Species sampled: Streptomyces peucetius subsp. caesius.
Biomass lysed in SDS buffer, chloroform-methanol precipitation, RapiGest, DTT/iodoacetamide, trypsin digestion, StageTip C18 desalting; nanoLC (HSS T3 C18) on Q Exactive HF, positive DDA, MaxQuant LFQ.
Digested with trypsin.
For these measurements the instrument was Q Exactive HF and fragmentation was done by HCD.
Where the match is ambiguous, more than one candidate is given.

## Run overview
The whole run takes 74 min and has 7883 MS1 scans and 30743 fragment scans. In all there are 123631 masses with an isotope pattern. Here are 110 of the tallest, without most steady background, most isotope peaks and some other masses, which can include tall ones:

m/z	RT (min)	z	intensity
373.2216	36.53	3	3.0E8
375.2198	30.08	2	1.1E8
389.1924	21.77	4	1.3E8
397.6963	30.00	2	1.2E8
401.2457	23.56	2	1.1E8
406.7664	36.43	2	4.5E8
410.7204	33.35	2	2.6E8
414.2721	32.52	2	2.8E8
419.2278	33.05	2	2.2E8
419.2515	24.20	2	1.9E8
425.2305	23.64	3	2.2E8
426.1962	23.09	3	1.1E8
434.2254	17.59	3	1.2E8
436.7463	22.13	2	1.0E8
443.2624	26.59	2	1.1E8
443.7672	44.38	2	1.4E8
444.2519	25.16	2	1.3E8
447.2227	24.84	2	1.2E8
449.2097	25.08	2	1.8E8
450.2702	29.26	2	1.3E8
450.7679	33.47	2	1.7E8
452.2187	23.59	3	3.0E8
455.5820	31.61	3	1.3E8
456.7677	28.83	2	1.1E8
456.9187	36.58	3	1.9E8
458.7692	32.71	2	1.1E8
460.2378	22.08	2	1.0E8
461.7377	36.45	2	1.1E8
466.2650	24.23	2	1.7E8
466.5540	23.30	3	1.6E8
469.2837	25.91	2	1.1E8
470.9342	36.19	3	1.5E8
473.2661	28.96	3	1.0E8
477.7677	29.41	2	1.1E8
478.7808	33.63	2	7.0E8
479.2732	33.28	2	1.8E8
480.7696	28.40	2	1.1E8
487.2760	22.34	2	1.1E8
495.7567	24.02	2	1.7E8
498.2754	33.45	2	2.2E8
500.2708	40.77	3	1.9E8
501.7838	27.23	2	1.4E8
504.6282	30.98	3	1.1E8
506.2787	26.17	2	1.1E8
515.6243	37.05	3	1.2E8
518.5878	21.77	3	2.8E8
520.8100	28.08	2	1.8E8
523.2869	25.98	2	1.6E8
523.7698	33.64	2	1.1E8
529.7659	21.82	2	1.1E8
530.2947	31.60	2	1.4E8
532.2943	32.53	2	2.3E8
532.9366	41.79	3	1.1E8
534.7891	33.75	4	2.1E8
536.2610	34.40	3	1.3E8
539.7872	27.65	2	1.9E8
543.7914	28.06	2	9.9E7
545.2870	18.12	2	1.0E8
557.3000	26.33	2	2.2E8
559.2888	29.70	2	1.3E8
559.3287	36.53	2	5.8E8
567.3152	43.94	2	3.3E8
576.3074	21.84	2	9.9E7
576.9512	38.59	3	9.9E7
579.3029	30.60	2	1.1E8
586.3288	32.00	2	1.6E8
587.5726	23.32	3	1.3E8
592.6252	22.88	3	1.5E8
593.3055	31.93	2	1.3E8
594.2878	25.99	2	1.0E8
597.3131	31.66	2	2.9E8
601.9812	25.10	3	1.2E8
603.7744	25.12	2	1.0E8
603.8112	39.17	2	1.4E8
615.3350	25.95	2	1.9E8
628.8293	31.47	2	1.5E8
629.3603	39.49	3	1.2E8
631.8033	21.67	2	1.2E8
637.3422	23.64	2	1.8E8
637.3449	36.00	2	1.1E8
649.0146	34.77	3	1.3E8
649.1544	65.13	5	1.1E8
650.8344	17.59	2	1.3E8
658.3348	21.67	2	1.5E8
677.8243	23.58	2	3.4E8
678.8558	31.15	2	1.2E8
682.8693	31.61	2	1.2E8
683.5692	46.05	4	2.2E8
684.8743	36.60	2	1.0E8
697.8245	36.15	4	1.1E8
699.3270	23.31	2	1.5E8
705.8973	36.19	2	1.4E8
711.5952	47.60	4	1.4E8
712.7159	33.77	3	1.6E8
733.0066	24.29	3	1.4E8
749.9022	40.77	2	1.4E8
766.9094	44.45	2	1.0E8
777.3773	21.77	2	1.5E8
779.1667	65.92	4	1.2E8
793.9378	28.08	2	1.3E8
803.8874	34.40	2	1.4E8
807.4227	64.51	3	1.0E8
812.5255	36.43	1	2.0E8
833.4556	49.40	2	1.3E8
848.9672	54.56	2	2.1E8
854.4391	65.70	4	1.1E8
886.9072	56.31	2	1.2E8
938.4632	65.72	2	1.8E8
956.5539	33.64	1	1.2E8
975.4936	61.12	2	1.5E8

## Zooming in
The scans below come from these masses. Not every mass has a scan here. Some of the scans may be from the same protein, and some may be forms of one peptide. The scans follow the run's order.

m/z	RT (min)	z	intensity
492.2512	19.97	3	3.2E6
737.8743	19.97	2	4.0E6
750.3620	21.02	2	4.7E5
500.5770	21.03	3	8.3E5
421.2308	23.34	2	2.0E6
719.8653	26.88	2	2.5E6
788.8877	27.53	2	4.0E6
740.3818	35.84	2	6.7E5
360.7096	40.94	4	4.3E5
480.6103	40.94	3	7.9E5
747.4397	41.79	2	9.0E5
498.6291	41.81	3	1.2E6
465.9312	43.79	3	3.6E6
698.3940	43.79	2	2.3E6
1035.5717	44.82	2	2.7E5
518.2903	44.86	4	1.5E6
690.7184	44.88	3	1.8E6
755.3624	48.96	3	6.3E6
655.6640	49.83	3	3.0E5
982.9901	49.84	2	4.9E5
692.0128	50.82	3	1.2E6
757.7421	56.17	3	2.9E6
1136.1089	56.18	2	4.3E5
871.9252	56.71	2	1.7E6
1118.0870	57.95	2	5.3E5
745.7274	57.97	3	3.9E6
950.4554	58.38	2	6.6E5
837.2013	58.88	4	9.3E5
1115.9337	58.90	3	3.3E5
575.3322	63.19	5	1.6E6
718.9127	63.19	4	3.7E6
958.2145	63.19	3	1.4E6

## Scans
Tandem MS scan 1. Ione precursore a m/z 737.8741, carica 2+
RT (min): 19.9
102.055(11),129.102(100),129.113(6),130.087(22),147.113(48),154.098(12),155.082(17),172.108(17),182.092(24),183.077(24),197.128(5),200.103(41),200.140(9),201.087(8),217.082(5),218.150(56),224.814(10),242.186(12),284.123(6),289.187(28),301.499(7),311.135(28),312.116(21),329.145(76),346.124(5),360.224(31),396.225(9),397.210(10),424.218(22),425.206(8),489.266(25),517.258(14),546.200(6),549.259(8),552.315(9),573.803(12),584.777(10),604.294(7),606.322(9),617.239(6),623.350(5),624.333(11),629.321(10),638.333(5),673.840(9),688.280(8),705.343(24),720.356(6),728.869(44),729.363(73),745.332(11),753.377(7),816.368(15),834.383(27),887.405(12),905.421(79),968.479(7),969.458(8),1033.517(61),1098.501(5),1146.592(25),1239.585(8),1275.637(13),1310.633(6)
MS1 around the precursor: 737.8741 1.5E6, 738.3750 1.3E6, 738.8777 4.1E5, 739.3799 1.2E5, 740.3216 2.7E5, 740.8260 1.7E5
What each peak is: 147.11 y1 +K; 218.15 y2 +A; 289.19 y3 +A; 360.22 y4 +A; 489.27 y5 +E; 604.29 y6 +D; 705.34 y7 +T; 834.38 y8 +E; 905.42 y9 +A; 1033.52 y10 +K; 517.26 y10^2; 1146.59 y11 +I; 573.80 y11^2; 1275.64 y12 +E; 673.84 y13^2 +A; 200.10 b2 +QA; 329.15 b3 +E; 129.10 y1-H2O; 130.09 y1-NH3; 200.14 y2-H2O; 816.37 y8-H2O; 887.41 y9-H2O; 629.32 y12-H2O^2; 182.09 b2-H2O; 183.08 b2-NH3; 311.14 b3-H2O; 312.12 b3-NH3; 424.22 b4-H2O; 425.21 b4-NH3; 552.32 b5-H2O; 623.35 b6-H2O; 624.33 b6-NH3; 753.38 b7-NH3; 969.46 b9-NH3; 1098.50 b10-NH3; 549.26 b10-H2O^2; 584.78 b11-H2O^2; 1239.59 b12-H2O; 1310.63 b13-H2O; 172.11 a2; 728.87 parent-H2O^2; 729.36 parent-NH3^2; 201.09 internal-AE; 217.08 internal-TD; 242.19 internal-IK; 346.12 internal-ETD; 102.06 immonium E
Candidate: QAEIKAETDEAAAK
Est. probability: 0.99

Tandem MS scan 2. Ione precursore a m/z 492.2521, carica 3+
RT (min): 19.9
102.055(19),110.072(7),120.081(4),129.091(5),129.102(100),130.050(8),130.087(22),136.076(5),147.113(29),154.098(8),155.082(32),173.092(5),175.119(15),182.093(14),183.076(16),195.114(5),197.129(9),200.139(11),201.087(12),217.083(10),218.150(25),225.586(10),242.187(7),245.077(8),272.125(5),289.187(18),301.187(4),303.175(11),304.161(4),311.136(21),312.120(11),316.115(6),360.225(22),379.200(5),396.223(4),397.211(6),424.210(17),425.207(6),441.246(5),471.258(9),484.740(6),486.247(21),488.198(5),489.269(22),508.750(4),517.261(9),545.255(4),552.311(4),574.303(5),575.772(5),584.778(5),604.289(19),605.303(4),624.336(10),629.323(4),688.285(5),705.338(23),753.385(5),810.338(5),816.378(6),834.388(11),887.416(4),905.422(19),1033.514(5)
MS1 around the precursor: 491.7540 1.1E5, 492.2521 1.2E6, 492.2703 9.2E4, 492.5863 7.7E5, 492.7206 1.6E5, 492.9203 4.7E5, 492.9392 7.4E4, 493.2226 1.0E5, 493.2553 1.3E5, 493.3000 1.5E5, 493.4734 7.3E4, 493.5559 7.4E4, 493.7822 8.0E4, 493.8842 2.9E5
The same neutral mass as scan 1, in a different charge state and at about the same time. Shared peaks include scan 1's y4, y5, y6, y7, y8, y9, y10 and y10^2.
What each peak is: 147.11 y1 +K; 218.15 y2 +A; 289.19 y3 +A; 360.23 y4 +A; 489.27 y5 +E; 604.29 y6 +D; 705.34 y7 +T; 834.39 y8 +E; 905.42 y9 +A; 1033.51 y10 +K; 517.26 y10^2; 129.10 y1-H2O; 130.09 y1-NH3; 200.14 y2-H2O; 471.26 y5-H2O; 816.38 y8-H2O; 887.42 y9-H2O; 508.75 y10-NH3^2; 629.32 y12-H2O^2; 182.09 b2-H2O; 183.08 b2-NH3; 311.14 b3-H2O; 312.12 b3-NH3; 425.21 b4-NH3; 552.31 b5-H2O; 624.34 b6-NH3; 753.39 b7-NH3; 484.74 b9-H2O^2; 584.78 b11-H2O^2; 486.25 parent-H2O^3; 173.09 internal-AE-CO; 201.09 internal-AE; 217.08 internal-TD; 242.19 internal-IK; 245.08 internal-DE; 272.13 internal-EAA; 316.12 internal-DEA; 102.06 immonium E
Candidate: QAEIKAETDEAAAK
Est. probability: 0.99

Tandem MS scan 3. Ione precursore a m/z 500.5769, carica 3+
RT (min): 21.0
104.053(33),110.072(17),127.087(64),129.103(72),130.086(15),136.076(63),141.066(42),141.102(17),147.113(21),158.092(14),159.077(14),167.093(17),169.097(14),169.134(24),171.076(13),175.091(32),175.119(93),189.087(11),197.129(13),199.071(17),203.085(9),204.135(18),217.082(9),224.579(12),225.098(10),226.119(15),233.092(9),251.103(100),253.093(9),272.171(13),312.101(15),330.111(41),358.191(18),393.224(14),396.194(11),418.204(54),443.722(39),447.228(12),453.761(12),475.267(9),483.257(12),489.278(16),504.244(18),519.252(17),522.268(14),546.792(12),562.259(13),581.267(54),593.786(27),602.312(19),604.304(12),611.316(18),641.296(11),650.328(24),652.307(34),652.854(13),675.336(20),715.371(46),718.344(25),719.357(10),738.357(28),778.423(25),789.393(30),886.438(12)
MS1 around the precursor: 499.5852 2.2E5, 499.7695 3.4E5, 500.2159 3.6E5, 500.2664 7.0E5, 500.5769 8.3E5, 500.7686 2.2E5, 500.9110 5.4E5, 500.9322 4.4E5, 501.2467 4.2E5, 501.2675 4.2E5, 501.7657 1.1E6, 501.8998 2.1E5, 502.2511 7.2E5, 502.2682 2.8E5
What each peak is: 175.12 y1 +R; 393.22 y3 +AF; 522.27 y4 +E; 650.33 y5 +Q; 778.42 y6 +K; 453.76 y7^2 +K; 489.28 y8^2 +A; 546.79 y9^2 +D; 611.32 y10^2 +E; 158.09 y1-NH3; 602.31 y10-H2O^2; 251.10 a2; 136.08 immonium Y
Candidate: DYEDAKKQEAFR
Est. probability: 0.99
Protein: Glutamate-1-semialdehyde 2,1-aminomutase (hemL, A0ABY6IBV6)

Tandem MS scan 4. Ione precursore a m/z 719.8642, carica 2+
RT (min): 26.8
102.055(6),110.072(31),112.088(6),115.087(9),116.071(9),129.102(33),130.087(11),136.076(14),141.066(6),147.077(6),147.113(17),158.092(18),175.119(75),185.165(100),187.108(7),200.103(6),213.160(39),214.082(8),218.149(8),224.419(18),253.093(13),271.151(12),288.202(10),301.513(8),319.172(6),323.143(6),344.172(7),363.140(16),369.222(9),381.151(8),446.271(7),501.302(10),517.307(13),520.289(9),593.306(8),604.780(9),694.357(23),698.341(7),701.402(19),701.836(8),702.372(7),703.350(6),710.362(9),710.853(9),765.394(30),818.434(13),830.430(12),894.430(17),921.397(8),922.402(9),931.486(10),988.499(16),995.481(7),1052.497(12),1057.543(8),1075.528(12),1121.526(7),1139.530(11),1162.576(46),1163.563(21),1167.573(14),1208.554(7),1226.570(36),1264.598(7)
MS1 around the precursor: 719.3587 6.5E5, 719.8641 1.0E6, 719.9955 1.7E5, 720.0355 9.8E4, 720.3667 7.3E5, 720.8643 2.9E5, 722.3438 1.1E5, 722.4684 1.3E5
What each peak is: 175.12 y1 +R; 288.20 y2 +I; 446.27 y4 +SA; 593.31 y5 +M(+15.99); 694.36 y6 +T; 765.39 y7 +A; 894.43 y8 +E; 995.48 y9 +T; 1052.50 y10 +G; 1139.53 y11 +S; 1226.57 y12 +S; 213.16 b2 +LV; 1264.60 b13; 158.09 y1-NH3; 830.43 y8-CH4SO; 931.49 y9-CH4SO; 988.50 y10-CH4SO; 1121.53 y11-H2O; 1208.55 y12-H2O; 604.78 y12-H2O^2; 185.17 a2; 710.85 parent-H2O^2; 187.11 internal-VS; 102.06 immonium E; 112.09 immonium R-NH3
Candidate: LVSSGTEATM(+15.99)SAIR
Est. probability: 0.99
Protein: Glutamate-1-semialdehyde 2,1-aminomutase (hemL, A0ABY6IBV6)

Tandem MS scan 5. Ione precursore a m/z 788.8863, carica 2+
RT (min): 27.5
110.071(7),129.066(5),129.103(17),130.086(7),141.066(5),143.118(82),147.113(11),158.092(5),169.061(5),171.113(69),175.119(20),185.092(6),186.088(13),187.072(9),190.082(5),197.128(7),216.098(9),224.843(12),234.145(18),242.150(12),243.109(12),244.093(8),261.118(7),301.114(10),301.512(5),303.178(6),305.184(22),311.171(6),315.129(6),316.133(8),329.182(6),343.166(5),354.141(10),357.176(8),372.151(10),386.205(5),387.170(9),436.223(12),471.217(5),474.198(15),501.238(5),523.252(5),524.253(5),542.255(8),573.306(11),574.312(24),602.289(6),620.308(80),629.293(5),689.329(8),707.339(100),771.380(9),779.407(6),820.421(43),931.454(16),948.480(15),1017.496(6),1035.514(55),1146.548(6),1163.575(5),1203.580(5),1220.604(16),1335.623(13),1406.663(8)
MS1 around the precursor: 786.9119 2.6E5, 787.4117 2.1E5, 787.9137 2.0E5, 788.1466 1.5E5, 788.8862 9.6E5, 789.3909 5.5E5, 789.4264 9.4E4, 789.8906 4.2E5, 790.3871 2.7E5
What each peak is: 147.11 y1 +K; 234.15 y2 +S; 305.18 y3 +A; 436.22 y4 +M; 523.25 y5 +S; 620.31 y6 +P; 707.34 y7 +S; 820.42 y8 +I; 948.48 y9 +Q; 1035.51 y10 +S; 1163.58 y11 +Q; 1220.60 y12 +G; 1335.62 y13 +D; 1406.66 y14 +A; 171.11 b2 +AV; 242.15 b3 +A; 357.18 b4 +D; 542.26 b6 +GQ; 629.29 b7 +S; 129.10 y1-H2O; 130.09 y1-NH3; 602.29 y6-H2O; 689.33 y7-H2O; 931.45 y9-NH3; 1017.50 y10-H2O; 1146.55 y11-NH3; 1203.58 y12-NH3; 524.25 b6-H2O; 143.12 a2; 329.18 a4; 158.09 internal-GQ-CO; 185.09 internal-SP; 186.09 internal-GQ; 187.07 internal-AD; 216.10 internal-QS; 244.09 internal-ADG; 301.11 internal-DGQ; 316.13 internal-PSM; 372.15 internal-ADGQ; 387.17 internal-PSMA
Candidate: AVADGQSQISPSMASK
Est. probability: 0.99
Protein: Response regulator transcription factor (OGH68_13655, A0ABY6I9J6)

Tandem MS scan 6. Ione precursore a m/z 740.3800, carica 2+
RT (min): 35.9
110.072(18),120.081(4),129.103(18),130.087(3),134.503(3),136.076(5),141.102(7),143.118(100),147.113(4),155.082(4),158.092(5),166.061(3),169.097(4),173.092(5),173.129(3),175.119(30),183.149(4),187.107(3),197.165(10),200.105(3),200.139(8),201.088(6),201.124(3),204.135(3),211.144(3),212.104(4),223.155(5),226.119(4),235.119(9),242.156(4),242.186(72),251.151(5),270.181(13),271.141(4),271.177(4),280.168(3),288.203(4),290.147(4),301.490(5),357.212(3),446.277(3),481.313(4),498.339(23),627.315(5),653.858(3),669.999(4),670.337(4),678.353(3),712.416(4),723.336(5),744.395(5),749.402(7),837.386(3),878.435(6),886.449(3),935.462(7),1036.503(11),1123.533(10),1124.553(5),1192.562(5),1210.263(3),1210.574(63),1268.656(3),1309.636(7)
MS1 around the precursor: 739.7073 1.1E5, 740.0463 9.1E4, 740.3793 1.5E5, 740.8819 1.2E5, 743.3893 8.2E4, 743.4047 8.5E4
Compared with scan 4, this peptide measures about 41.03 Da heavier. Shared peaks include scan 4's y1, y2 and y4. Shifted by that mass: scan 4's y9 to 1036.50 (y10 here).
What each peak is: 175.12 y1 +R; 288.20 y2 +I; 446.28 y4 +SA; 678.35 y6 +TM; 749.40 y7 +A; 878.44 y8 +E; 1036.50 y10 +GT; 1123.53 y11 +S; 1210.57 y12 +S; 1309.64 y13 +V; 270.18 b2 +(+57.02)-LV; 357.21 b3 +S; 1192.56 b12; 158.09 y1-NH3; 271.18 y2-NH3; 143.12 a1; 242.19 a2; 155.08 internal-AT-H2O; 169.10 internal-VS-H2O; 173.09 internal-AT; 187.11 internal-VS; 201.09 internal-EA
Candidate: (+57.02)-LVSSGTEATMSAIR
Est. probability: 0.85
Could also be: other (prob. 0.15)
Protein: Glutamate-1-semialdehyde 2,1-aminomutase (hemL, A0ABY6IBV6)

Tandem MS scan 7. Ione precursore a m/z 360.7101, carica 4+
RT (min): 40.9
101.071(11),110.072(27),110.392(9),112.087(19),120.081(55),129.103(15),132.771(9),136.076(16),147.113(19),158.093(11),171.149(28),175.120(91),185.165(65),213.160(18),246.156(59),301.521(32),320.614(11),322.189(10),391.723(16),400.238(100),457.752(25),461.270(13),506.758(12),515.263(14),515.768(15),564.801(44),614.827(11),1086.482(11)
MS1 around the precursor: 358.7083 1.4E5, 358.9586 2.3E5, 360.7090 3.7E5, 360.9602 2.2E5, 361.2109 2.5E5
What each peak is: 175.12 y1 +R; 400.24 y6^2; 457.75 y7^2 +D; 515.26 y8^2 +D; 564.80 y9^2 +V; 213.16 b2 +VL; 158.09 y1-NH3; 391.72 y6-NH3^2; 506.76 y8-NH3^2; 185.17 a2; 322.19 internal-HAL; 110.07 immonium H; 112.09 immonium R-NH3; 120.08 immonium F; 515.77 y8^2 isotope
Candidate: VLVVDDHALFRR
Est. probability: 0.99
Protein: Response regulator transcription factor (OGH68_13655, A0ABY6I9J6)

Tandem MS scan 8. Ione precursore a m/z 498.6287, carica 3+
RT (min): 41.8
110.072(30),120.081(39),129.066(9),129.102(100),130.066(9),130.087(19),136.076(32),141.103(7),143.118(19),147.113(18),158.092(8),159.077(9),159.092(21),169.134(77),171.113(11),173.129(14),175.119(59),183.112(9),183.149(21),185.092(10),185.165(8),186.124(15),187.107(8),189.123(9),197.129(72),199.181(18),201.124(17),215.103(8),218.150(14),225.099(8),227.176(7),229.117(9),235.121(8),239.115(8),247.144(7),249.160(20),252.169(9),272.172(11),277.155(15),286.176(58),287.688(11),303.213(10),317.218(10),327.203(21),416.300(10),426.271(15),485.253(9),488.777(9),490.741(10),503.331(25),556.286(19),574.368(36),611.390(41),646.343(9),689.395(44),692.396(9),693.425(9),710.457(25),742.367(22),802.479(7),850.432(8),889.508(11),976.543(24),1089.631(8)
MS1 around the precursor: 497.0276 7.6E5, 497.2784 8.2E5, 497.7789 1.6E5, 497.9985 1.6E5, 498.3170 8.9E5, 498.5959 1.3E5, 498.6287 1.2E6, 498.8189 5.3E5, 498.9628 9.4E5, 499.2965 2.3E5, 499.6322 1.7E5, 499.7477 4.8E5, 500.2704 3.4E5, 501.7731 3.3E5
What each peak is: 175.12 y1 +R; 303.21 y2 +K; 416.30 y3 +L; 503.33 y4 +S; 252.17 y4^2; 574.37 y5 +A; 287.69 y5^2; 689.40 y6 +D; 802.48 y7 +L; 889.51 y8 +S; 976.54 y9 +S; 488.78 y9^2; 1089.63 y10 +L; 692.40 b6; 158.09 y1-NH3; 136.08 immonium Y
Candidate: KYLLSSLDASLKR
Est. probability: 0.99
Protein: L-glyceraldehyde 3-phosphate reductase (mgrA, A0ABY6IAX9)

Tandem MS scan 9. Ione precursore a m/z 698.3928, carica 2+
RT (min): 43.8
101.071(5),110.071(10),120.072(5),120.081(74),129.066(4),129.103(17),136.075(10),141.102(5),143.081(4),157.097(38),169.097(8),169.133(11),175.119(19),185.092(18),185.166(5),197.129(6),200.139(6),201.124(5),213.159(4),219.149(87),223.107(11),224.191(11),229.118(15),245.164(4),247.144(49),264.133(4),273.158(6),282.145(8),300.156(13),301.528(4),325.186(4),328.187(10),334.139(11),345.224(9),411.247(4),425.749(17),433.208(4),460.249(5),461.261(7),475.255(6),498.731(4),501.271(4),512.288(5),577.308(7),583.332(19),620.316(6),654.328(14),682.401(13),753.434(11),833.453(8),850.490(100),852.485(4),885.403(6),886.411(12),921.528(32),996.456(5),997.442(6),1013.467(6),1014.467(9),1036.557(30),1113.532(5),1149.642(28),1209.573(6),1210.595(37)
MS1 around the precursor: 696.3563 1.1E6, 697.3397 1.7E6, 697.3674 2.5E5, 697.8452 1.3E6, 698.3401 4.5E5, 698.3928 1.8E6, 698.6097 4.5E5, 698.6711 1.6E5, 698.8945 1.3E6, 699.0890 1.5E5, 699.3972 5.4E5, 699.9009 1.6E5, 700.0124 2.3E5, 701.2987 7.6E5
What each peak is: 175.12 y1 +R; 411.25 y3 +HV; 583.33 y5 +AT; 682.40 y6 +V; 753.43 y7 +A; 850.49 y8 +P; 425.75 y8^2; 921.53 y9 +A; 1036.56 y10 +D; 1149.64 y11 +L; 247.14 b2 +FV; 475.26 b4 +LD; 219.15 a2; 141.10 internal-AP-CO; 169.10 internal-AP; 185.17 internal-VL-CO; 201.12 internal-LD-CO; 213.16 internal-VL; 229.12 internal-LD; 300.16 internal-LDA; 328.19 internal-VLD; 577.31 internal-PAVATH; 110.07 immonium H; 120.08 immonium F
Candidate: FVLDAPAVATHVR
Est. probability: 0.99

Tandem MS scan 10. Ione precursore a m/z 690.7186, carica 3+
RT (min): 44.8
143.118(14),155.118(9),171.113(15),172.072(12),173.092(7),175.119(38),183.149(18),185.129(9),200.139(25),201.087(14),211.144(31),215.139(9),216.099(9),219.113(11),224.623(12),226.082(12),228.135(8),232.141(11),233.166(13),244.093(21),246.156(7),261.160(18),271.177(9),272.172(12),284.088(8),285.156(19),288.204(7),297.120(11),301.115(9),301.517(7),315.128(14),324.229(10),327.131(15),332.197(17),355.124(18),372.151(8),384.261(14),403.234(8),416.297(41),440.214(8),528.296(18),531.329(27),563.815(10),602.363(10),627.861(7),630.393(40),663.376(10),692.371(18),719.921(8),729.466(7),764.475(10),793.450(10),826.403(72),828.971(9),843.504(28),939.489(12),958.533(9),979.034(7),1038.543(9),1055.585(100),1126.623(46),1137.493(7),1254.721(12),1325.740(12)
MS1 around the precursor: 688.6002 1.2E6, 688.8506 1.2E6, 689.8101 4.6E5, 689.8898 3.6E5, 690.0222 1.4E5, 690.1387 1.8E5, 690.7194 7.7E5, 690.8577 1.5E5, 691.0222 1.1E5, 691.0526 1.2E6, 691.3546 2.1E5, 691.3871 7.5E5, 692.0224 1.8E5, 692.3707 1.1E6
What each peak is: 175.12 y1 +R; 288.20 y2 +I; 416.30 y3 +K; 531.33 y4 +D; 630.39 y5 +V; 729.47 y6 +V; 843.50 y7 +N; 958.53 y8 +D; 1055.59 y9 +P; 528.30 y9^2; 1126.62 y10 +A; 563.82 y10^2; 1254.72 y11 +K; 627.86 y11^2; 1325.74 y12 +A; 663.38 y12^2; 719.92 y13^2 +L; 793.45 y14^2 +F; 828.97 y15^2 +A; 979.03 y18^2 +GNE; 171.11 b2 +LG; 285.16 b3 +N; 271.18 y2-NH3; 200.14 y3-NH3^2; 143.12 a2; 172.07 internal-GN; 173.09 internal-EA-CO; 185.13 internal-LA; 201.09 internal-EA; 216.10 internal-NE-CO; 219.11 internal-AF; 226.08 internal-NE-H2O; 233.17 internal-FL-CO; 244.09 internal-NE; 261.16 internal-FL; 297.12 internal-NEA-H2O; 301.12 internal-GNE; 315.13 internal-NEA; 327.13 internal-PDN; 332.20 internal-AFL; 372.15 internal-GNEA; 384.26 internal-LAKA; 403.23 internal-AFLA
Candidate: LGNEAFLAKAPDNVVDKIR
Est. probability: 0.99

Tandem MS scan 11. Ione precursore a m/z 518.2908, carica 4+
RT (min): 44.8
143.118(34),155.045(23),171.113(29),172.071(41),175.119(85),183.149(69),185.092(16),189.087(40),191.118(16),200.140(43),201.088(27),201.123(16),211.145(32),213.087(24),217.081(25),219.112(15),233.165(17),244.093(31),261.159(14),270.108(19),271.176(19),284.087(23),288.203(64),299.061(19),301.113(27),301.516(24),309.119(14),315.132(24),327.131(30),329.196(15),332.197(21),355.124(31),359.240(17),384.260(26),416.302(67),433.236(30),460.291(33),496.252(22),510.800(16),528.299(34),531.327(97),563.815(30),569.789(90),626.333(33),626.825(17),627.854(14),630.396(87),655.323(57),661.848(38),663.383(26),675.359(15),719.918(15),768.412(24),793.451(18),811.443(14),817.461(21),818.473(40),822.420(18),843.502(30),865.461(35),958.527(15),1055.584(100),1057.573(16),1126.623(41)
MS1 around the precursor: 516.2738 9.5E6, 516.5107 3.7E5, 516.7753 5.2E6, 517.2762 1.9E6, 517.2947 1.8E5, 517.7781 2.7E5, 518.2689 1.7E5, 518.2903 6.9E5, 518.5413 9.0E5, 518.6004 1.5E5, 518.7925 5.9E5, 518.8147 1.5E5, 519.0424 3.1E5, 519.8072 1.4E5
The same neutral mass as scan 10, at another charge and at about the same time. Recurring here: that scan's y9, y9^2, y10, y10^2, y11^2, y12^2, y13^2 and y14^2.
What each peak is: 175.12 y1 +R; 288.20 y2 +I; 416.30 y3 +K; 531.33 y4 +D; 630.40 y5 +V; 843.50 y7 +NV; 958.53 y8 +D; 1055.58 y9 +P; 528.30 y9^2; 1126.62 y10 +A; 563.82 y10^2; 627.85 y11^2 +K; 663.38 y12^2 +A; 719.92 y13^2 +L; 793.45 y14^2 +F; 171.11 b2 +LG; 271.18 y2-NH3; 200.14 y3-NH3^2; 143.12 a2; 172.07 internal-GN; 185.09 internal-PD-CO; 191.12 internal-AF-CO; 201.09 internal-EA; 213.09 internal-PD; 219.11 internal-AF; 233.17 internal-FL-CO; 244.09 internal-NE; 261.16 internal-FL; 301.11 internal-GNE; 315.13 internal-NEA; 327.13 internal-PDN; 332.20 internal-AFL; 384.26 internal-LAKA; 460.29 internal-FLAK
Candidate: LGNEAFLAKAPDNVVDKIR
Est. probability: 0.99

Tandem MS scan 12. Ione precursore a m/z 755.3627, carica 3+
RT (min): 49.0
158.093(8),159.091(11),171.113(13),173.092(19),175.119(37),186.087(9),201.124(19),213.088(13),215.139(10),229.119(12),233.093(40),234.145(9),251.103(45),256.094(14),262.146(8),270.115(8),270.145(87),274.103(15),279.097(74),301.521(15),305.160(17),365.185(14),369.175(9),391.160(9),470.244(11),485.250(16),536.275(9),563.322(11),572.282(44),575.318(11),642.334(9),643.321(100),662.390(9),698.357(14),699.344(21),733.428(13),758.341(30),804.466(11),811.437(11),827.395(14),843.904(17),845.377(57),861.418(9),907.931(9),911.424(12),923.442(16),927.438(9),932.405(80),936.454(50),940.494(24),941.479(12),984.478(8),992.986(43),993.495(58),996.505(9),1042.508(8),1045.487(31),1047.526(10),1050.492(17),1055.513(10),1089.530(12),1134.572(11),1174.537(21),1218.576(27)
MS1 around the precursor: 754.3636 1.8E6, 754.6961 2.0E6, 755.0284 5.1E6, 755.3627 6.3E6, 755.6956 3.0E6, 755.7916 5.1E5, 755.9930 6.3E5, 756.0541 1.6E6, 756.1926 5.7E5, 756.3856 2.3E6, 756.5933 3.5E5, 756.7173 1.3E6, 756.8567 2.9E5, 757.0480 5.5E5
What each peak is: 175.12 y1 +R; 485.25 y3 +YF; 572.28 y4 +S; 643.32 y5 +A; 758.34 y6 +D; 845.38 y7 +S; 932.41 y8 +S; 1045.49 y9 +L; 1174.54 y10 +E; 843.90 y14^2; 907.93 y15^2 +Q; 936.45 y16^2 +G; 992.99 y17^2 +L; 1050.49 y18^2 +D; 279.10 b2 +YD; 861.42 b7; 1089.53 b9 +VE; 1218.58 b10 +E; 158.09 y1-NH3; 305.16 y2-NH3; 927.44 y16-H2O^2; 984.48 y17-NH3^2; 251.10 a2; 171.11 internal-LG; 186.09 internal-GQ; 201.12 internal-LS; 229.12 internal-DL; 256.09 internal-SDA-H2O; 274.10 internal-SDA; 470.24 internal-GQQR; 993.50 y17^2 isotope
Candidate: YDLGQQRVEELSSDASYFR as its M+1 isotope
Est. probability: 0.99

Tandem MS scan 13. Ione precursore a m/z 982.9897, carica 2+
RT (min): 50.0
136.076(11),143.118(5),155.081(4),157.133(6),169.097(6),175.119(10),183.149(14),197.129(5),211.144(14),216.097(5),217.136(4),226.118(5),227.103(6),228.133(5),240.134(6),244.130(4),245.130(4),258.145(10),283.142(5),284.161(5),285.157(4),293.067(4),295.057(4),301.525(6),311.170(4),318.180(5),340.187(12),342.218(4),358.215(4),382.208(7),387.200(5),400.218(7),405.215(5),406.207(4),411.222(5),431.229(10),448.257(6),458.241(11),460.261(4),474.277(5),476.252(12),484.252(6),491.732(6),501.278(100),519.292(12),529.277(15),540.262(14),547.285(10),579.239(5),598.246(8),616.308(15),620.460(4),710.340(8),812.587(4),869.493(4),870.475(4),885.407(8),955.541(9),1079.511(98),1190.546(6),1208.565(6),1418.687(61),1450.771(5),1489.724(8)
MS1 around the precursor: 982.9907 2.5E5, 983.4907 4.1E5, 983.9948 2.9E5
What each peak is: 175.12 y1 +R; 501.28 y4 +PQT; 616.31 y5 +D; 885.41 y8 +PGD; 491.73 y9^2 +P; 1079.51 y10 +P; 540.26 y10^2; 1208.57 y11 +E; 1418.69 y13 +PI; 1489.72 y14 +A; 258.15 b3 +SGL; 405.22 b4 +F; 476.25 b5 +A; 547.29 b6 +A; 484.25 y4-NH3; 1190.55 y11-H2O; 240.13 b3-H2O; 387.20 b4-H2O; 458.24 b5-H2O; 529.28 b6-H2O; 448.26 a5; 519.29 a6; 155.08 internal-PG; 169.10 internal-AP; 183.15 internal-PI-CO; 211.14 internal-PI; 226.12 internal-PQ; 227.10 internal-EP; 318.18 internal-GLF; 340.19 internal-PIE; 411.22 internal-APIE; 579.24 internal-PPPGDD
Candidate: SGLFAAPIEPPPGDDPQTR
Est. probability: 0.99

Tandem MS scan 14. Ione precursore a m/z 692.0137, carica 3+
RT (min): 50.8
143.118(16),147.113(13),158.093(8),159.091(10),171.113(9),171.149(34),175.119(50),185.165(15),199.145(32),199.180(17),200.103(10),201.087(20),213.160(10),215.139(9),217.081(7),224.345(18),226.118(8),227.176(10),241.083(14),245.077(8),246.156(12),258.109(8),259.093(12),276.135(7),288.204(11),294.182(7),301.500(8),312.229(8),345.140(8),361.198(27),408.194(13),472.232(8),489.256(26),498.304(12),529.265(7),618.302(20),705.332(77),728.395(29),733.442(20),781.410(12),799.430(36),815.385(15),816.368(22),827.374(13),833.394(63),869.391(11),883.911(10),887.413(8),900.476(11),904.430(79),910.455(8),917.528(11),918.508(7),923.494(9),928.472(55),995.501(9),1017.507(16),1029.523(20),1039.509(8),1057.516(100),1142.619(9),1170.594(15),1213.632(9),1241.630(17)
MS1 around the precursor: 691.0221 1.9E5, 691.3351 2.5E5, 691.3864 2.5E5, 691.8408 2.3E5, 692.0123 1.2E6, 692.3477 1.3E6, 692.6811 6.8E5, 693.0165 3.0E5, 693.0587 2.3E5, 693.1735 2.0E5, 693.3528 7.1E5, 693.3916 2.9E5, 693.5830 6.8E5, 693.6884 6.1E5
What each peak is: 175.12 y1 +R; 361.20 y2 +W; 489.26 y3 +Q; 618.30 y4 +E; 705.33 y5 +S; 833.39 y6 +Q; 904.43 y7 +A; 1017.51 y8 +L; 498.30 b4; 728.40 b6 +TE; 799.43 b7 +A; 928.47 b8 +E; 1057.52 b9 +E; 529.27 b9^2; 1170.59 b10 +L; 1241.63 b11 +A; 158.09 y1-NH3; 472.23 y3-NH3; 815.39 y6-H2O; 816.37 y6-NH3; 408.19 y6-H2O^2; 910.46 b8-H2O; 1039.51 b9-H2O; 900.48 a8; 1029.52 a9; 185.17 internal-LV-CO; 200.10 internal-AQ; 201.09 internal-EA; 213.16 internal-LV; 217.08 internal-SE; 241.08 internal-EE-H2O; 258.11 internal-EQ; 259.09 internal-EE; 345.14 internal-QSE; 159.09 immonium W
Candidate: ERLVTEAEELAQSEQWR
Est. probability: 0.99

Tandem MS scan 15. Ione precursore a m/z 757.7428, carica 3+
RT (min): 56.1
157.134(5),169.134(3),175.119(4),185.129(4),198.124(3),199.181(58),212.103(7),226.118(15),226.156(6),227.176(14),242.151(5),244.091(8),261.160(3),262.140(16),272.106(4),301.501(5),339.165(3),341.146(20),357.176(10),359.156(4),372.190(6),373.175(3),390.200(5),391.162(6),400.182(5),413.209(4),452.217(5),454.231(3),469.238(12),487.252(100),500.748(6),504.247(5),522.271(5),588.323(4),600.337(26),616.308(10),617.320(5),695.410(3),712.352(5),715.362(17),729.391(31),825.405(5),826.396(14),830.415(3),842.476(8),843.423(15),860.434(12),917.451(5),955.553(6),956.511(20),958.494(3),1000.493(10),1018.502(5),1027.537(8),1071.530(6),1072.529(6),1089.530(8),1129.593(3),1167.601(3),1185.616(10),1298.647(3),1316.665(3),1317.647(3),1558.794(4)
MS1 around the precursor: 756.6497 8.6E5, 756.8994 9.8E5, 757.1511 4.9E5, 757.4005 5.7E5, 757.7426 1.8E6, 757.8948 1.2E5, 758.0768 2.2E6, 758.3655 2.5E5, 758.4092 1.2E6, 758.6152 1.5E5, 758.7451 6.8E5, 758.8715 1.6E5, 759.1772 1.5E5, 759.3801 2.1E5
What each peak is: 262.14 y2 +DK; 390.20 y3 +Q; 487.25 y4 +P; 600.34 y5 +L; 715.36 y6 +D; 843.42 y7 +Q; 956.51 y8 +L; 1027.54 y9 +A; 1185.62 y11 +GT; 1316.67 y12 +M; 227.18 b2 +LI; 695.41 b6; 842.48 b7 +F; 955.55 b8 +L; 372.19 y3-H2O; 373.18 y3-NH3; 469.24 y4-H2O; 825.41 y7-H2O; 826.40 y7-NH3; 413.21 y7-H2O^2; 1167.60 y11-H2O; 1298.65 y12-H2O; 1558.79 y14-H2O; 199.18 a2; 157.13 internal-AL-CO; 185.13 internal-AL; 198.12 internal-PQ-CO; 226.12 internal-PQ; 226.16 internal-PK; 242.15 internal-LQ; 244.09 internal-NE; 261.16 internal-FL; 341.15 internal-PQD; 357.18 internal-LQD; 391.16 internal-NEF; 454.23 internal-QDLP; 504.25 internal-NEFL; 616.31 internal-PKNEF; 729.39 internal-PKNEFL
Candidate: LIPKNEFLMGTALQDLPQDK
Est. probability: 0.99

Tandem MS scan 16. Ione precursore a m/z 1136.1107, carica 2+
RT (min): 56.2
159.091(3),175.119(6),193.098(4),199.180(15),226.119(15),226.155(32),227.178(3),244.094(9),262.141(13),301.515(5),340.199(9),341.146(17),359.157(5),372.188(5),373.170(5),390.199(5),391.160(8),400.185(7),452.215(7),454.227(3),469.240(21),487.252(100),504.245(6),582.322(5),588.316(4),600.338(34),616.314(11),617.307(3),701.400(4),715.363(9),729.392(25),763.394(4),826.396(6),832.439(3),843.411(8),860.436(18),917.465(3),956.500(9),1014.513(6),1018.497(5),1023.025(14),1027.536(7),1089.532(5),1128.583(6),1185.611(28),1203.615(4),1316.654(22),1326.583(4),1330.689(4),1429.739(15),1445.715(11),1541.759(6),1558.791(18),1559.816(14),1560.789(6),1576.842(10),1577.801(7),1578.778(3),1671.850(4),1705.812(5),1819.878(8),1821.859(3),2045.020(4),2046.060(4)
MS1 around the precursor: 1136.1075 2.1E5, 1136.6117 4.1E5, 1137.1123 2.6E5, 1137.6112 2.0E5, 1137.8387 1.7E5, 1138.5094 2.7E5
The same neutral mass as scan 15, at another charge and at about the same time. Recurring here: that scan's y4, y5, y6, y7, y8, y9, y11 and y12.
What each peak is: 262.14 y2 +DK; 390.20 y3 +Q; 487.25 y4 +P; 600.34 y5 +L; 715.36 y6 +D; 843.41 y7 +Q; 956.50 y8 +L; 1027.54 y9 +A; 1128.58 y10 +T; 1185.61 y11 +G; 1316.65 y12 +M; 1429.74 y13 +L; 1705.81 y15 +EF; 1819.88 y16 +N; 2045.02 y18 +PK; 1023.03 y18^2; 227.18 b2 +LI; 1671.85 b15; 372.19 y3-H2O; 373.17 y3-NH3; 469.24 y4-H2O; 582.32 y5-H2O; 826.40 y7-NH3; 1558.79 y14-H2O; 1014.51 y18-NH3^2; 199.18 a2; 226.12 internal-PQ; 226.16 internal-PK; 244.09 internal-NE; 340.20 internal-PKN; 341.15 internal-PQD; 391.16 internal-NEF; 454.23 internal-QDLP; 504.25 internal-NEFL; 616.31 internal-PKNEF; 729.39 internal-PKNEFL
Candidate: LIPKNEFLMGTALQDLPQDK
Est. probability: 0.99

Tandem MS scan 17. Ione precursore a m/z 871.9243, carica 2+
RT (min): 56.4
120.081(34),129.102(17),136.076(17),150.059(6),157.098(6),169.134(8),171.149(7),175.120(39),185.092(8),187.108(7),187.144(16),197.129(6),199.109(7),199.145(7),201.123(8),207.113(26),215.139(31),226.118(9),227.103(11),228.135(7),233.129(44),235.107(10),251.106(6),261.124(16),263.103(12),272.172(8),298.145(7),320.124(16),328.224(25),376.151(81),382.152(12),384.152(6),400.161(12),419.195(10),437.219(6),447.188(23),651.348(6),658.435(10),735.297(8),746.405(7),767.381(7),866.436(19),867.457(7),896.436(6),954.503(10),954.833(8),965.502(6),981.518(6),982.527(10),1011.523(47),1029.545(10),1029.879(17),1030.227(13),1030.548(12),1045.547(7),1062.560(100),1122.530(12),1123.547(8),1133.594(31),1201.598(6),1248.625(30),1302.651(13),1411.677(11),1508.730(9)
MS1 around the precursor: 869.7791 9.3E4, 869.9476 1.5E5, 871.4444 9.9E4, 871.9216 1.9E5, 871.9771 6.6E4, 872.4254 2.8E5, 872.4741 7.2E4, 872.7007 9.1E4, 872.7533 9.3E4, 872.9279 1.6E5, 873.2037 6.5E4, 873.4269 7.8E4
What each peak is: 175.12 y1 +R; 437.22 y3 +FD; 651.35 y5 +TL; 866.44 y7 +SQ; 965.50 y8 +V; 1062.56 y9 +P; 1133.59 y10 +A; 1248.63 y11 +D; 1411.68 y12 +Y; 1508.73 y13 +P; 235.11 b2 +SF; 1045.55 y9-NH3; 207.11 a2; 376.15 internal-PYD; 447.19 internal-PYDA; 120.08 immonium F; 136.08 immonium Y
Candidate: SFPYDAPVSQTLFDR
Est. probability: 0.99
Protein: Glutamate-1-semialdehyde 2,1-aminomutase (hemL, A0ABY6IBV6)

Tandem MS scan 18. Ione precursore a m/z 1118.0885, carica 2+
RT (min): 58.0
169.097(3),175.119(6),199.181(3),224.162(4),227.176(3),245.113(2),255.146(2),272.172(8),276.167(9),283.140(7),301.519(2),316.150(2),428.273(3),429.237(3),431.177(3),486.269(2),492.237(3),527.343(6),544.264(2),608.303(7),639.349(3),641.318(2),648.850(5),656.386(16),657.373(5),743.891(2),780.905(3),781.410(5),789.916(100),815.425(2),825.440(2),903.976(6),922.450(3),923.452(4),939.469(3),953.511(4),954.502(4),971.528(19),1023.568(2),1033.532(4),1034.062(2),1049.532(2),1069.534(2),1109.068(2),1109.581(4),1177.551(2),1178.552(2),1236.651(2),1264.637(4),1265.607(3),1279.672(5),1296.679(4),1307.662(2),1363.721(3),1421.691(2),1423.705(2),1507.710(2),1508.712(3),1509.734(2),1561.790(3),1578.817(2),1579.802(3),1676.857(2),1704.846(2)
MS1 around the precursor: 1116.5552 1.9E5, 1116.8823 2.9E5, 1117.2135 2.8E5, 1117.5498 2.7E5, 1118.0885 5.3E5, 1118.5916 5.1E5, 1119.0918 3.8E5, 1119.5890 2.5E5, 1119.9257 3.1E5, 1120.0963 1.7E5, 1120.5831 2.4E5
What each peak is: 175.12 y1 +R; 272.17 y2 +P; 428.27 y3 +R; 527.34 y4 +V; 656.39 y5 +E; 971.53 y8 +SLD; 1296.68 y11 +PLD; 648.85 y11^2; 1578.82 y14 +PAN; 789.92 y14^2; 903.98 y16^2 +LD; 227.18 b2 +IL; 429.24 b4 +SD; 825.44 b8; 939.47 b9 +N; 1264.64 b12 +PLD; 1579.80 b15 +SLD; 255.15 y2-NH3; 639.35 y5-NH3; 953.51 y8-H2O; 954.50 y8-NH3; 1069.53 y9-NH3; 1279.67 y11-NH3; 780.91 y14-H2O^2; 781.41 y14-NH3^2; 922.45 b9-NH3; 1561.79 b15-H2O; 199.18 a2; 1236.65 a12; 1109.07 parent-H2O^2; 1109.58 parent-NH3^2; 169.10 internal-PA; 283.14 internal-PAN; 316.15 internal-LSD; 431.18 internal-SDLD; 608.30 internal-PANPLD; 641.32 internal-PLDSLD
Candidate: ILSDLDPANPLDSLDEVRPR
Est. probability: 0.99

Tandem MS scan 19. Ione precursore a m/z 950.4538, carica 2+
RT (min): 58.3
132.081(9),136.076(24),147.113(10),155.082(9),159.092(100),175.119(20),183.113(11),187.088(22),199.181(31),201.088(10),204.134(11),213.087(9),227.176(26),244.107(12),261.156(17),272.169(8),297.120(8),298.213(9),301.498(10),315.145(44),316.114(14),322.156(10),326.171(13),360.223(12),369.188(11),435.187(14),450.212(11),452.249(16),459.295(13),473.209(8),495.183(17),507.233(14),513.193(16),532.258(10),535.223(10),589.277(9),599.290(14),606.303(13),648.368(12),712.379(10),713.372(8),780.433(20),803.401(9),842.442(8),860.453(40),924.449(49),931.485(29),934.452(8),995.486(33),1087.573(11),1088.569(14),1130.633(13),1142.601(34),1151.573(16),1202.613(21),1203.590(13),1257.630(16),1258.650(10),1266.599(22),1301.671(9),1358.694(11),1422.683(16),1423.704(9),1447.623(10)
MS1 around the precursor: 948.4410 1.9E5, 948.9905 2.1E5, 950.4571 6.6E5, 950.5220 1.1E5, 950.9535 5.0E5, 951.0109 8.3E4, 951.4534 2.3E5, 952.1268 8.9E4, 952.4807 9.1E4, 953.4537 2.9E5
What each peak is: 147.11 y1 +K; 204.13 y2 +G; 452.25 y4 +TF; 599.29 y5 +M(+15.99); 924.45 y8 +PDL; 995.49 y9 +A; 1151.57 y11 +GV; 1266.60 y12 +D; 1422.68 y14 +GV; 315.15 b3 +AGW; 535.22 b5 +YG; 648.37 y6-CH4SO; 860.45 y8-CH4SO; 931.49 y9-CH4SO; 1087.57 y11-CH4SO; 1301.67 y13-CH4SO; 1358.69 y14-CH4SO; 507.23 a5; 326.17 internal-PDL; 435.19 internal-YGVD; 473.21 internal-PDLM(+15.99); 136.08 immonium Y; 159.09 immonium W; 1088.57 y11-CH4SO isotope
Candidate: AGWYGVDGVAPDLM(+15.99)TFGK
Est. probability: 0.99
Protein: Glutamate-1-semialdehyde 2,1-aminomutase (hemL, A0ABY6IBV6)

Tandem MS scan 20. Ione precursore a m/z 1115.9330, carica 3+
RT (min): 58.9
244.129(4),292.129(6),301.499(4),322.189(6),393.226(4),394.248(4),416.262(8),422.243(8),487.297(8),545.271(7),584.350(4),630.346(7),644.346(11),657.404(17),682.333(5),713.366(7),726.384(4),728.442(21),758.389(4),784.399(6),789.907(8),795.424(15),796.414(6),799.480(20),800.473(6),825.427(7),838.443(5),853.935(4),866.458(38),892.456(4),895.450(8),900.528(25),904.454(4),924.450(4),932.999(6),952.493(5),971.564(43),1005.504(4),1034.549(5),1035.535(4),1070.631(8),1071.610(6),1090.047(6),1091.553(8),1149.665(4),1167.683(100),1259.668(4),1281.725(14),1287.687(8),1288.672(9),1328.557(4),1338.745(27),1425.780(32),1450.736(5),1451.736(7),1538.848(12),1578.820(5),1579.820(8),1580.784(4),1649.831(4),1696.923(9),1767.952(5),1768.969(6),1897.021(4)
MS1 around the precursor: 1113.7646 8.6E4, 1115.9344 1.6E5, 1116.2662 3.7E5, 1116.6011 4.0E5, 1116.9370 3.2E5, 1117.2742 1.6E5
What each peak is: 416.26 y3 +QLR; 487.30 y4 +A; 657.40 y6 +GL; 728.44 y7 +A; 799.48 y8 +A; 900.53 y9 +T; 971.56 y10 +A; 1070.63 y11 +V; 1167.68 y12 +P; 584.35 y12^2; 1281.73 y13 +N; 1338.75 y14 +G; 1425.78 y15 +S; 1538.85 y16 +L; 1696.92 y18 +GT; 1767.95 y19 +A; 244.13 b2 +KD; 545.27 b5 +VMA; 682.33 b6 +H; 795.42 b7 +L; 866.46 b8 +A; 1034.55 b10 +PA; 1091.55 b11 +G; 1287.69 b13 +PV; 644.35 b13^2; 1450.74 b14 +Y; 1578.82 b15 +Q; 789.91 b15^2; 1649.83 b16 +A; 825.43 b16^2; 853.94 b17^2 +G; 904.45 b18^2 +T; 1090.05 b22^2; 1149.67 y12-H2O; 895.45 b18-H2O^2; 952.49 b19-NH3^2; 292.13 internal-YQ; 322.19 internal-AHL; 393.23 internal-AHLA; 1451.74 b14 isotope; 1579.82 b15 isotope; 1768.97 y19 isotope
Candidate: KDVMAHLAPAGPVYQAGTLSGNPVATAAGLAQLR
Est. probability: 0.99
Protein: Glutamate-1-semialdehyde 2,1-aminomutase (hemL, A0ABY6IBV6)

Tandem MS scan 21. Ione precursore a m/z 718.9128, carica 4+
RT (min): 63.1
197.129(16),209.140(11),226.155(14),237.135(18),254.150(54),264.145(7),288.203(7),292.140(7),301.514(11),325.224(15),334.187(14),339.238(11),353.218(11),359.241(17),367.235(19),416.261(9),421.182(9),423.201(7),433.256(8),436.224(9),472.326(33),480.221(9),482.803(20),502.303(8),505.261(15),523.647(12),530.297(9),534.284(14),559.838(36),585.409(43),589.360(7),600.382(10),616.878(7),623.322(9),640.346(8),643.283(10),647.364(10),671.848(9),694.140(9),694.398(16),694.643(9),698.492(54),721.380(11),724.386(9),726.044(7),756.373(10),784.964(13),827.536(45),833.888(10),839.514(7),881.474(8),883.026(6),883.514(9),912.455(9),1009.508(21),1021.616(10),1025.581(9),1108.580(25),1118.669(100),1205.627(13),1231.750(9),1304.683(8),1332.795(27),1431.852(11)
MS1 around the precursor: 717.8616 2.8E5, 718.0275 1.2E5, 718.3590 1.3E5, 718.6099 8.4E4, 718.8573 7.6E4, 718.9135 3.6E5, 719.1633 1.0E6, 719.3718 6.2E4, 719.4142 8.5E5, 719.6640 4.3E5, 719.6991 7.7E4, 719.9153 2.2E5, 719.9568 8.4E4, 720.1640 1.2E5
What each peak is: 288.20 y2 +LR; 359.24 y3 +A; 472.33 y4 +L; 585.41 y5 +L; 698.49 y6 +L; 827.54 y7 +E; 482.80 y8^2 +H; 1021.62 y9 +G; 1118.67 y10 +P; 559.84 y10^2; 1231.75 y11 +L; 1332.80 y12 +T; 784.96 y14^2 +HV; 523.65 y14^3; 883.03 y16^2 +PV; 694.14 y26^4; 197.13 b2 +VP; 254.15 b3 +G; 353.22 b4 +V; 1108.58 b11; 1205.63 b12 +P; 721.38 b14^2 +VH; 502.30 y9-H2O^2; 226.16 a3; 325.22 a4; 209.14 internal-VH-CO; 237.14 internal-VH; 292.14 internal-PGH; 334.19 internal-PVH; 367.24 internal-PGVL; 421.18 internal-PGHE; 423.20 internal-HGID; 433.26 internal-PVHV; 530.30 internal-PGVLY
Candidate: VPGVLYGHGIDPVHVTLPGHELLLALR
Est. probability: 0.99

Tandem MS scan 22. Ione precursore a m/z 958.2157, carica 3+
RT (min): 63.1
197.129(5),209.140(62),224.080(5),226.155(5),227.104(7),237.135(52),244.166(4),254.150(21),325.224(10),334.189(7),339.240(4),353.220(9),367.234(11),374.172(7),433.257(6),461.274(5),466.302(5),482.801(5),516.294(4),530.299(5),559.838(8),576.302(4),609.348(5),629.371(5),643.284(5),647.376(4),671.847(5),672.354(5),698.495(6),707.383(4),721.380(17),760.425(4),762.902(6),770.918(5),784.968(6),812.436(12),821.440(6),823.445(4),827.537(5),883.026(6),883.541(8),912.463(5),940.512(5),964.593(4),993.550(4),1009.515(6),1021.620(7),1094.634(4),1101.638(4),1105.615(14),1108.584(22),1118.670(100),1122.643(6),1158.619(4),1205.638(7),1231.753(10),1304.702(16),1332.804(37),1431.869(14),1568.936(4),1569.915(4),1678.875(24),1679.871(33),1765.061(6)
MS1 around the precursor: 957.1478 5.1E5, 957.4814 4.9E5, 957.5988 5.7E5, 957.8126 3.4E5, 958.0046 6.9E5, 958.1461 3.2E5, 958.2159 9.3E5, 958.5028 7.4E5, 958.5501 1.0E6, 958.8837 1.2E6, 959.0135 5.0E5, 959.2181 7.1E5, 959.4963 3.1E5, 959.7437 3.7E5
Same neutral mass as scan 21, at another charge and at about the same time. Shared peaks include that scan's y8^2, y9, y10, y10^2, y11, y12, y14^2 and y16^2.
What each peak is: 698.50 y6; 827.54 y7 +E; 964.59 y8 +H; 482.80 y8^2; 1021.62 y9 +G; 1118.67 y10 +P; 559.84 y10^2; 1231.75 y11 +L; 1332.80 y12 +T; 1431.87 y13 +V; 1568.94 y14 +H; 784.97 y14^2; 1765.06 y16 +PV; 883.03 y16^2; 1122.64 y21^2; 197.13 b2 +VP; 254.15 b3 +G; 353.22 b4 +V; 466.30 b5 +L; 629.37 b6 +Y; 823.45 b8 +GH; 993.55 b10 +GI; 1108.58 b11 +D; 1205.64 b12 +P; 1304.70 b13 +V; 721.38 b14^2 +H; 770.92 b15^2 +V; 821.44 b16^2 +T; 1101.64 y10-NH3; 812.44 b16-H2O^2; 226.16 a3; 325.22 a4; 209.14 internal-VH-CO; 237.14 internal-VH; 334.19 internal-PVH; 367.23 internal-PGVL; 433.26 internal-PVHV; 530.30 internal-PGVLY
Candidate: VPGVLYGHGIDPVHVTLPGHELLLALR
Est. probability: 0.99

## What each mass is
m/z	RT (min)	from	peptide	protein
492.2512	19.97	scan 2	QAEIKAETDEAAAK	-
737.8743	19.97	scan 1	QAEIKAETDEAAAK	-
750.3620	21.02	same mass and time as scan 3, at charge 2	DYEDAKKQEAFR	hemL
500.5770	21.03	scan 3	DYEDAKKQEAFR	hemL
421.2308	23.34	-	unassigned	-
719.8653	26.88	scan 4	LVSSGTEATM(+15.99)SAIR	hemL
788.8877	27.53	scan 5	AVADGQSQISPSMASK	Response regulator transcription factor (A0ABY6I9J6)
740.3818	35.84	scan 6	(+57.02)-LVSSGTEATMSAIR	hemL
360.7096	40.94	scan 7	VLVVDDHALFRR	Response regulator transcription factor (A0ABY6I9J6)
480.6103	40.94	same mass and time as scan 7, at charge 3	VLVVDDHALFRR	Response regulator transcription factor (A0ABY6I9J6)
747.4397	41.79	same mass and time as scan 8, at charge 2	KYLLSSLDASLKR	mgrA
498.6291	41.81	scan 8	KYLLSSLDASLKR	mgrA
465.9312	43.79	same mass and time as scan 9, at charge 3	FVLDAPAVATHVR	-
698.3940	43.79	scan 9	FVLDAPAVATHVR	-
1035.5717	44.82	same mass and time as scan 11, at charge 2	LGNEAFLAKAPDNVVDKIR	-
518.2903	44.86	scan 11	LGNEAFLAKAPDNVVDKIR	-
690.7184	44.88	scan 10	LGNEAFLAKAPDNVVDKIR	-
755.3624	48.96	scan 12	YDLGQQRVEELSSDASYFR as its M+1 isotope	-
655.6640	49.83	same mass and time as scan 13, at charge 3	SGLFAAPIEPPPGDDPQTR	-
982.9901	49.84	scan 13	SGLFAAPIEPPPGDDPQTR	-
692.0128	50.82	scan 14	ERLVTEAEELAQSEQWR	-
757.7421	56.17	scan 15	LIPKNEFLMGTALQDLPQDK	-
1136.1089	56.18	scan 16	LIPKNEFLMGTALQDLPQDK	-
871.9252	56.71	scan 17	SFPYDAPVSQTLFDR	hemL
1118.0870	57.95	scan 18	ILSDLDPANPLDSLDEVRPR	-
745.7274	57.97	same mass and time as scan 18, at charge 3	ILSDLDPANPLDSLDEVRPR	-
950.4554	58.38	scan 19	AGWYGVDGVAPDLM(+15.99)TFGK	hemL
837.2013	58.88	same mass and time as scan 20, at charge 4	KDVMAHLAPAGPVYQAGTLSGNPVATAAGLAQLR	hemL
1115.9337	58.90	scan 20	KDVMAHLAPAGPVYQAGTLSGNPVATAAGLAQLR	hemL
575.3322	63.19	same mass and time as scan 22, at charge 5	VPGVLYGHGIDPVHVTLPGHELLLALR	-
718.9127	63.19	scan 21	VPGVLYGHGIDPVHVTLPGHELLLALR	-
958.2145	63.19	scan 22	VPGVLYGHGIDPVHVTLPGHELLLALR	-

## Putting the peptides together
- Scans 3, 4, 6, 17, 19 and 20: 5 peptides of Glutamate-1-semialdehyde 2,1-aminomutase (hemL, A0ABY6IBV6). These scans cover residues 5-19, 120-133, 257-274, 289-322 and 374-385 of its 438 residues.
- Scans 5 and 7: 2 peptides of Response regulator transcription factor (OGH68_13655, A0ABY6I9J6). These scans cover residues 40-51 and 153-168 of its 254 residues.